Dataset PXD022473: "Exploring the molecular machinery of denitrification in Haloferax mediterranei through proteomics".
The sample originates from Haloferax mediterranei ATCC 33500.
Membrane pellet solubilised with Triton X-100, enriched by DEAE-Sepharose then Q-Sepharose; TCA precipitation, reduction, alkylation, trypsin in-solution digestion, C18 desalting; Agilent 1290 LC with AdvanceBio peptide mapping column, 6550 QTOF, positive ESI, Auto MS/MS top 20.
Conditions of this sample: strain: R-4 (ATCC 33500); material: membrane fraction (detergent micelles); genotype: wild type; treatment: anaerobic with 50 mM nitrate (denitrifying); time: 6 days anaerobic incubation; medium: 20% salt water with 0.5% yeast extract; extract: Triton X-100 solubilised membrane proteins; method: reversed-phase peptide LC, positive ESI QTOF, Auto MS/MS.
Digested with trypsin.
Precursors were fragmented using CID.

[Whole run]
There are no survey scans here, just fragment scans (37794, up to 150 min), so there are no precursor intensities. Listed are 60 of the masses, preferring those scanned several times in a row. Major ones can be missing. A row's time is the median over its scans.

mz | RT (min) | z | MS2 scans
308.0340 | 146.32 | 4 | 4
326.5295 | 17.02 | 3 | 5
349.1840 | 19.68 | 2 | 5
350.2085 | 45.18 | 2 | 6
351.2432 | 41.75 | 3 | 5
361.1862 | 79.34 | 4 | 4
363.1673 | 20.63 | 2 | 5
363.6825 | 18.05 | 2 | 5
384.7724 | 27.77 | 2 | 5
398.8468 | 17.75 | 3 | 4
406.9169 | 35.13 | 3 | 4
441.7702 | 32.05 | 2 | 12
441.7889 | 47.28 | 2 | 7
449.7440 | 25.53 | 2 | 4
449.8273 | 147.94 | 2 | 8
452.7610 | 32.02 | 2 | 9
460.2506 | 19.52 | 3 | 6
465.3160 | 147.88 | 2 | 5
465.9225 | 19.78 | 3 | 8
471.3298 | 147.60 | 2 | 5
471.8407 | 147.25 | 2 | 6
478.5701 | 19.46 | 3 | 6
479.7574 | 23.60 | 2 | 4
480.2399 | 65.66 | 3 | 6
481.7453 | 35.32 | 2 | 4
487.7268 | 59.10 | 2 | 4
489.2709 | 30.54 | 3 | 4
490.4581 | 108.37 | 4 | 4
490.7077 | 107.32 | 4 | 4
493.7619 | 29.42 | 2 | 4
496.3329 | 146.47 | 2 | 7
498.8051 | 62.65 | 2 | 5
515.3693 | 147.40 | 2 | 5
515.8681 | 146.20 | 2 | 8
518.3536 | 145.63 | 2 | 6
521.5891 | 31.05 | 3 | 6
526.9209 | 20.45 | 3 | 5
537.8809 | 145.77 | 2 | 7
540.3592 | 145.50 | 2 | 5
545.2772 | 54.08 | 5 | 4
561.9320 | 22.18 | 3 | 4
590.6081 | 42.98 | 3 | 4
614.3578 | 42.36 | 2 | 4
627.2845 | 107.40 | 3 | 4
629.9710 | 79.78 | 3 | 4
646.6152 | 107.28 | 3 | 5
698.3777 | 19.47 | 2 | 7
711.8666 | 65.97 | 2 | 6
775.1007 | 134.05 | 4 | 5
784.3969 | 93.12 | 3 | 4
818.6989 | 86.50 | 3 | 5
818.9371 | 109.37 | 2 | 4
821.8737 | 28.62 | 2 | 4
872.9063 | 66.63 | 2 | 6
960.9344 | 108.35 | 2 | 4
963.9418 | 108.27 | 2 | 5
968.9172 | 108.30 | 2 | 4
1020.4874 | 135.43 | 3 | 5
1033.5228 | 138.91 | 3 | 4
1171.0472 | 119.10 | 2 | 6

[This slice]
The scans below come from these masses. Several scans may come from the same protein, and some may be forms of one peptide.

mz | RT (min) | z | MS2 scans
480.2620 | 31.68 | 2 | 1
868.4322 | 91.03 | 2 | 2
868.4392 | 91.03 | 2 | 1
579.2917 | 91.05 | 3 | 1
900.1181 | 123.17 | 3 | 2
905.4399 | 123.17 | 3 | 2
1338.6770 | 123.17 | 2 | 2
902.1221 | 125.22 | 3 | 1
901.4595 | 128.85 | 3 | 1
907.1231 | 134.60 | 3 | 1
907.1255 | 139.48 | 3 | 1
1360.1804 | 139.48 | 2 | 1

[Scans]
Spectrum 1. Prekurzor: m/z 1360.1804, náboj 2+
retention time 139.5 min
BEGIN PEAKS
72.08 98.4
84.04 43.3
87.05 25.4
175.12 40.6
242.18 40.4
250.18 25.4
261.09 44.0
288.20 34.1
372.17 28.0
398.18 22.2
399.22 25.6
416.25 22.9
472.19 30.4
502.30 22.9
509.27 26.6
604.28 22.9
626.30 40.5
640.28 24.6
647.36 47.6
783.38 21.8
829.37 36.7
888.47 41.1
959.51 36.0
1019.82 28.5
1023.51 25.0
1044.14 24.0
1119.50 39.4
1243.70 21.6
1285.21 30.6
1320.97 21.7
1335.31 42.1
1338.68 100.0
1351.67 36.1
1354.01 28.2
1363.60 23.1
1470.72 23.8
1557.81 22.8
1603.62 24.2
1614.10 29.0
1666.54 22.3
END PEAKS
Putative IDs:
* IGVQEDWGAYIEDLK(carb)AEITEQLR: 0.40
From: A-type ATP synthase subunit A (atpA, I3R1D1), if the peptide is right
Annotated peaks: 72.08 [imm V], 175.12 [y1+], 242.18 [a3+], 288.20 [y2+], 416.25 [y3+], 509.27 [b5-H2O+], 888.47 [y7+], 959.51 [y8+], 1119.50 [b10+], 1243.70 [y10+], 1351.67 [precursor-NH3++], 1470.72 [y12-NH3+]

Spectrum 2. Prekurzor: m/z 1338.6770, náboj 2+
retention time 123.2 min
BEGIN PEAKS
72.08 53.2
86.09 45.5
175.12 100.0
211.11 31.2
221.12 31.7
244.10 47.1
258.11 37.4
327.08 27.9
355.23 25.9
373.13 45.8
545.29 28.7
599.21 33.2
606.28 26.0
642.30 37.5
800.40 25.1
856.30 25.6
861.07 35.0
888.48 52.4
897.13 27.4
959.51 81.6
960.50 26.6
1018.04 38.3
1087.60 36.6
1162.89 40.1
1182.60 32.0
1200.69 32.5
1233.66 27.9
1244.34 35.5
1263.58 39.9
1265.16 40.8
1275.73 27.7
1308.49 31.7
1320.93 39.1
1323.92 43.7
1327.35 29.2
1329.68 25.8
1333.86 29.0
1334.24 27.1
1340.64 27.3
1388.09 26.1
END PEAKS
Putative IDs:
* IGVQEDWGAYIEDLKAEITEQLR: 0.90
From: A-type ATP synthase subunit A (atpA, I3R1D1)
Annotated peaks: 72.08 [imm V], 86.09 [imm L/I], 175.12 [y1+], 373.13 [int QED], 545.29 [y4+], 642.30 [b6+], 888.48 [y7+], 959.51 [y8+], 1018.04 [y17++], 1087.60 [y9+], 1200.69 [y10+], 1329.68 [precursor-H2O++]

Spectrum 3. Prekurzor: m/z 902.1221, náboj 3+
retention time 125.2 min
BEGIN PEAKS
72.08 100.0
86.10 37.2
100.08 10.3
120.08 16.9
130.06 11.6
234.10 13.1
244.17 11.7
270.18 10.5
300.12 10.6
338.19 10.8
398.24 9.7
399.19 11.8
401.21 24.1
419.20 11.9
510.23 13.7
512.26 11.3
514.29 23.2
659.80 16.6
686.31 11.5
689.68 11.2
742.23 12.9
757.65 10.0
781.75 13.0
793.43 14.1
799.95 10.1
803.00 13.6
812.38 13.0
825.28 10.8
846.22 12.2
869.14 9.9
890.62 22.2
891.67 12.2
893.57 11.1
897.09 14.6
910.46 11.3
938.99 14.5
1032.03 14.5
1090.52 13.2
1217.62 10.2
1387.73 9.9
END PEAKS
Putative IDs:
* IGVQEDWGAYIEDLKAEIT(fo)EQLR: 0.25
From: A-type ATP synthase subunit A (atpA, I3R1D1), if the peptide is right
Annotated peaks: 72.08 [imm V], 86.10 [imm L/I], 270.18 [b3+], 398.24 [b4+], 793.43 [y13++], 938.99 [y16++], 1032.03 [y17++]

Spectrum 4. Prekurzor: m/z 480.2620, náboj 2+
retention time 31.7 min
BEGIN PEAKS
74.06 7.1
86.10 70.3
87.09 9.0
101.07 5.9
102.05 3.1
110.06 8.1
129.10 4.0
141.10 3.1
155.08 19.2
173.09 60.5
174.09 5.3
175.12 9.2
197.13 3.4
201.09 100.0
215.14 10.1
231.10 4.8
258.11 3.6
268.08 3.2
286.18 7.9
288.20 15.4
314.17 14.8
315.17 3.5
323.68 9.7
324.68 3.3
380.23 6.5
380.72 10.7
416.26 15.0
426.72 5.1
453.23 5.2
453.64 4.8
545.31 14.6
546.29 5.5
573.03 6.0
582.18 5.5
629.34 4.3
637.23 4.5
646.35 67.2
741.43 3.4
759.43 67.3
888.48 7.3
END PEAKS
Putative IDs:
* AEITEQLR: 0.99
From: A-type ATP synthase subunit A (atpA, I3R1D1)
Annotated peaks: 86.10 [imm L/I], 173.09 [a2+], 175.12 [y1+], 201.09 [b2+], 258.11 [int EQ], 286.18 [a3+], 288.20 [y2+], 314.17 [b3+], 315.17 [y5-NH3++], 323.68 [y5++], 380.23 [y6++], 416.26 [y3+], 545.31 [y4+], 646.35 [y5+], 741.43 [y6-H2O+], 759.43 [y6+], 888.48 [y7+]

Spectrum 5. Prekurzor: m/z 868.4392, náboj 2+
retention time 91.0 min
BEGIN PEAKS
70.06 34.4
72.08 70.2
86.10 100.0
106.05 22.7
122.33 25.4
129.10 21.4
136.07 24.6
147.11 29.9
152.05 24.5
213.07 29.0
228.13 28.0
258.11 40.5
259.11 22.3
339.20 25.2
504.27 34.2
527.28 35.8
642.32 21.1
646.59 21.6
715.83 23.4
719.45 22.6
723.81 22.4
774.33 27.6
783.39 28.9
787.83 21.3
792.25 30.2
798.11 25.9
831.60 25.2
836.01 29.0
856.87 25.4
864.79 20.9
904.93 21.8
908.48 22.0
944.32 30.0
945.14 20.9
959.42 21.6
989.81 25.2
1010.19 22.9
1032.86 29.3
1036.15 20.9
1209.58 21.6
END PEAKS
Putative IDs:
* IGVQEDWGAYIEDLK: 0.90
From: A-type ATP synthase subunit A (atpA, I3R1D1)
Annotated peaks: 72.08 [imm V], 86.10 [imm L/I], 136.07 [imm Y], 504.27 [y4+], 527.28 [b5+], 642.32 [b6+], 783.39 [y13++], 908.48 [y8+], 1209.58 [y10+]

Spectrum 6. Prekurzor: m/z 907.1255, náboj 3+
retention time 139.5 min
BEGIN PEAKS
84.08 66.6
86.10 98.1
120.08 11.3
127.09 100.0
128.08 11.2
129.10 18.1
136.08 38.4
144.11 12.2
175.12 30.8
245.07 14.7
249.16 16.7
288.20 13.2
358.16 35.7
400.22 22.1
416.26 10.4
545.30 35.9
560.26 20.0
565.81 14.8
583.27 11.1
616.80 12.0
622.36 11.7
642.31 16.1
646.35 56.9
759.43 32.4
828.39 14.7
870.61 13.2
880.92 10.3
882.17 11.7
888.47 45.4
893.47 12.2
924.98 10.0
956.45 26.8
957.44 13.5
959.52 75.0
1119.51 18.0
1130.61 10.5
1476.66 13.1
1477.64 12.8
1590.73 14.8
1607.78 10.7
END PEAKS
Against scan 2, the neutral mass is about 43.02 Da heavier. The peaks in common include that scan's b6+, y1+, y4+, y7+ and y8+. Moved by the same mass: scan 2's y9+ to 1130.61.
Putative IDs:
* IGVQEDWGAYIEDLK(carb)AEITEQLR: 0.90
From: A-type ATP synthase subunit A (atpA, I3R1D1)
Annotated peaks: 86.10 [imm L/I], 136.08 [imm Y], 175.12 [y1+], 288.20 [y2+], 400.22 [int DLK(carb)], 416.26 [y3+], 545.30 [y4+], 565.81 [y9++], 622.36 [y10++], 642.31 [b6+], 646.35 [y5+], 759.43 [y6+], 828.39 [b7+], 880.92 [b15++], 888.47 [y7+], 956.45 [b9+], 959.52 [y8+], 1119.51 [b10+], 1130.61 [y9+], 1476.66 [b13+]

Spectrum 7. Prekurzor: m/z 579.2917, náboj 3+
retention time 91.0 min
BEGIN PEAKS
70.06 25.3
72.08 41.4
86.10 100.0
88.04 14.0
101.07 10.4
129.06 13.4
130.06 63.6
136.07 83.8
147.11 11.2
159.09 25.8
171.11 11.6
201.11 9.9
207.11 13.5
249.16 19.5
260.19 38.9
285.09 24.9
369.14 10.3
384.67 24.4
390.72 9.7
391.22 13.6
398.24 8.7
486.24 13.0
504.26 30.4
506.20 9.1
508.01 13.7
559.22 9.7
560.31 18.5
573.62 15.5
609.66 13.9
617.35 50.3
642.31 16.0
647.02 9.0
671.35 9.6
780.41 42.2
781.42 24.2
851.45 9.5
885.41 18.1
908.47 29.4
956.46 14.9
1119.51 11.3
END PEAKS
Same neutral mass as scan 5, at another charge and at about the same time. Shared peaks include scan 5's b6+, y4+ and y8+.
Putative IDs:
* IGVQEDWGAYIEDLK: 0.99
From: A-type ATP synthase subunit A (atpA, I3R1D1)
Annotated peaks: 72.08 [imm V], 86.10 [imm L/I], 88.04 [imm D], 129.06 [int GA], 136.07 [imm Y], 147.11 [y1+], 159.09 [imm W], 260.19 [y2+], 390.72 [y6++], 398.24 [b4+], 504.26 [y4+], 559.22 [int QEDW], 573.62 [precursor-NH3+++], 617.35 [y5+], 642.31 [b6+], 780.41 [y6+], 851.45 [y7+], 885.41 [b8+], 908.47 [y8+], 956.46 [b9+], 1119.51 [b10+]

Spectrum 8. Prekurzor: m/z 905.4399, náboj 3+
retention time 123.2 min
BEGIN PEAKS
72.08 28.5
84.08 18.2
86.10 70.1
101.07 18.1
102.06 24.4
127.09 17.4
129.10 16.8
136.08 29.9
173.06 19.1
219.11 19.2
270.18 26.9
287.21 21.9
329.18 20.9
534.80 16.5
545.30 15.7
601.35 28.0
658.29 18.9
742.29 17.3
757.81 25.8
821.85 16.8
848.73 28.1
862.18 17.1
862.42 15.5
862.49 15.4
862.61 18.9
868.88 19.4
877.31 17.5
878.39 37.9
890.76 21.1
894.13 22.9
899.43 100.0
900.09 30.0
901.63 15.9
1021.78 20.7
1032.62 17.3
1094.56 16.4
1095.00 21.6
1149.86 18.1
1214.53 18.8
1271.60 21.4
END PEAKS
Putative IDs: unknown

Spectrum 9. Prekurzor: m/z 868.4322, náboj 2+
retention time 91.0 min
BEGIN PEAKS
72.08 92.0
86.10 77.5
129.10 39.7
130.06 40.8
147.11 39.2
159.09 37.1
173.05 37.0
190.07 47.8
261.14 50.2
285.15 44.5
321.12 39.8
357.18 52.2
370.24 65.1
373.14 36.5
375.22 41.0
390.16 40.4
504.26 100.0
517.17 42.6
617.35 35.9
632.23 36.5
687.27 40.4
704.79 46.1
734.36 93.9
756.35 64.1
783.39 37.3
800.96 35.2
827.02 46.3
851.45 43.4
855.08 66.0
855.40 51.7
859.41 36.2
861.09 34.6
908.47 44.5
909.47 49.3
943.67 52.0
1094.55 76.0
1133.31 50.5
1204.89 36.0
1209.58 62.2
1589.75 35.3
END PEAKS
The same neutral mass as scan 7, at another charge and at about the same time. The peaks in common include scan 7's y1+, y4+, y5+, y7+ and y8+.
Putative IDs:
* IGVQEDWGAYIEDLK: 0.99
From: A-type ATP synthase subunit A (atpA, I3R1D1)
Annotated peaks: 72.08 [imm V], 86.10 [imm L/I], 129.10 [y1-H2O+], 147.11 [y1+], 357.18 [int VQE], 373.14 [int QED], 375.22 [y3+], 504.26 [y4+], 617.35 [y5+], 783.39 [y13++], 851.45 [y7+], 908.47 [y8+], 909.47 [y8+ 13C], 1094.55 [y9+], 1209.58 [y10+], 1589.75 [b14+]

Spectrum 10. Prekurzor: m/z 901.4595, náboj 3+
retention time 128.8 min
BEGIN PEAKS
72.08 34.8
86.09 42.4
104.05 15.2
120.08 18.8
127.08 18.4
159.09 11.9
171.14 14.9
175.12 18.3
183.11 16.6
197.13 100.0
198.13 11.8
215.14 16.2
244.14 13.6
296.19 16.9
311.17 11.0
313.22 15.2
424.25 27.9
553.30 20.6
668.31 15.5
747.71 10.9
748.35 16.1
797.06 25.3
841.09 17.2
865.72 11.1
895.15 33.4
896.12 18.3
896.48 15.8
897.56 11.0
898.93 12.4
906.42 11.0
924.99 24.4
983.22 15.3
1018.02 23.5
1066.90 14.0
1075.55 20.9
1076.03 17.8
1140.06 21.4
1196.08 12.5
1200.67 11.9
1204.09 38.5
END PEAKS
Putative IDs:
* (+26)-IGVQEDWGAYIEDLKAEITEQLR: 0.40
From: A-type ATP synthase subunit A (atpA, I3R1D1), if the peptide is right
Annotated peaks: 72.08 [imm V], 86.09 [imm L/I], 159.09 [imm W], 175.12 [y1+], 197.13 [b2+], 198.13 [b2+ 13C], 215.14 [int IT], 296.19 [b3+], 313.22 [int LKA], 424.25 [b4+], 553.30 [b5+], 668.31 [b6+], 896.48 [y15++], 924.99 [y16++], 1018.02 [y17++], 1075.55 [y18++], 1140.06 [y19++], 1200.67 [y10+], 1204.09 [y20++]

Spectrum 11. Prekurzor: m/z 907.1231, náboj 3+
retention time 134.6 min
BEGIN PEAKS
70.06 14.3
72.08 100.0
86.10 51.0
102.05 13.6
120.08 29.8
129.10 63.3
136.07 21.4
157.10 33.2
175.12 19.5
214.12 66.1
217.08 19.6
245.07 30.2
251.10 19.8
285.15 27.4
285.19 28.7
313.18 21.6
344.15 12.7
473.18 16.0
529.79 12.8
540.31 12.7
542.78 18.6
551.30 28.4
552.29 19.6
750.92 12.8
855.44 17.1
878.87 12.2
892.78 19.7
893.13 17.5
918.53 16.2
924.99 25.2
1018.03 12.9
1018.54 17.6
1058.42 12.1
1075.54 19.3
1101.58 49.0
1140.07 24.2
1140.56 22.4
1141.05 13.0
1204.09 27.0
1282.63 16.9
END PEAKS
Putative IDs:
* (carb)-IGVQEDWGAYIEDLKAEITEQLR: 0.35
From: A-type ATP synthase subunit A (atpA, I3R1D1), if the peptide is right
Annotated peaks: 72.08 [imm V], 86.10 [imm L/I], 129.10 [a1+], 136.07 [imm Y], 157.10 [b1+], 175.12 [y1+], 214.12 [b2+], 245.07 [int ED], 285.15 [int GVQ], 285.19 [a3+], 313.18 [b3+], 924.99 [y16++], 1018.03 [y17++], 1018.54 [y17++ 13C], 1075.54 [y18++], 1140.07 [y19++], 1204.09 [y20++]

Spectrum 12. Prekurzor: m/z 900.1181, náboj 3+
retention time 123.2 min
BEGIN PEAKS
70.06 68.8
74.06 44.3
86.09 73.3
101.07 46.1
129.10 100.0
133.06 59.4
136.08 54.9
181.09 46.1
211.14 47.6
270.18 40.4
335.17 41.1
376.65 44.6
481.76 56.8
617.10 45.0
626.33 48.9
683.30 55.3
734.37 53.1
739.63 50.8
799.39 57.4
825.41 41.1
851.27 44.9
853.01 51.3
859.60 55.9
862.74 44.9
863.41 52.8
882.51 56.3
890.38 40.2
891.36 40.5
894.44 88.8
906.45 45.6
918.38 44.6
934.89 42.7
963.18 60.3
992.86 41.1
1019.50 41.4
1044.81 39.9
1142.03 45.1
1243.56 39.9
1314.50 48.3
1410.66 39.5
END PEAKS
Putative IDs: no confident match

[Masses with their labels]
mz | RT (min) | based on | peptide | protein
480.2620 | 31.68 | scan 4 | AEITEQLR | atpA
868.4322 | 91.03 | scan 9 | IGVQEDWGAYIEDLK | atpA
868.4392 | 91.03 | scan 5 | IGVQEDWGAYIEDLK | atpA
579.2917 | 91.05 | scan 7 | IGVQEDWGAYIEDLK | atpA
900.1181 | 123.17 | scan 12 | unlabelled | -
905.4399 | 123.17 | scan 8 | unlabelled | -
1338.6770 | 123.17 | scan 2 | IGVQEDWGAYIEDLKAEITEQLR | atpA
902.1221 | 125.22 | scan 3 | IGVQEDWGAYIEDLKAEIT(fo)EQLR (only a guess) | atpA, if the peptide is right
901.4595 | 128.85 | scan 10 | (+26)-IGVQEDWGAYIEDLKAEITEQLR (only a guess) | atpA, if the peptide is right
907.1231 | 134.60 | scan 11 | (carb)-IGVQEDWGAYIEDLKAEITEQLR (only a guess) | atpA, if the peptide is right
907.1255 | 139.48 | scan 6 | IGVQEDWGAYIEDLK(carb)AEITEQLR | atpA
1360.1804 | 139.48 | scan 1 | IGVQEDWGAYIEDLK(carb)AEITEQLR (only a guess) | atpA, if the peptide is right

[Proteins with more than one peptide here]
- Scans 2, 4, 5, 6, 7 and 9: 3 peptides of A-type ATP synthase subunit A (atpA, I3R1D1). These scans cover residues 561-583 of its 586 residues. Scans 1, 3, 10 and 11 may belong here too.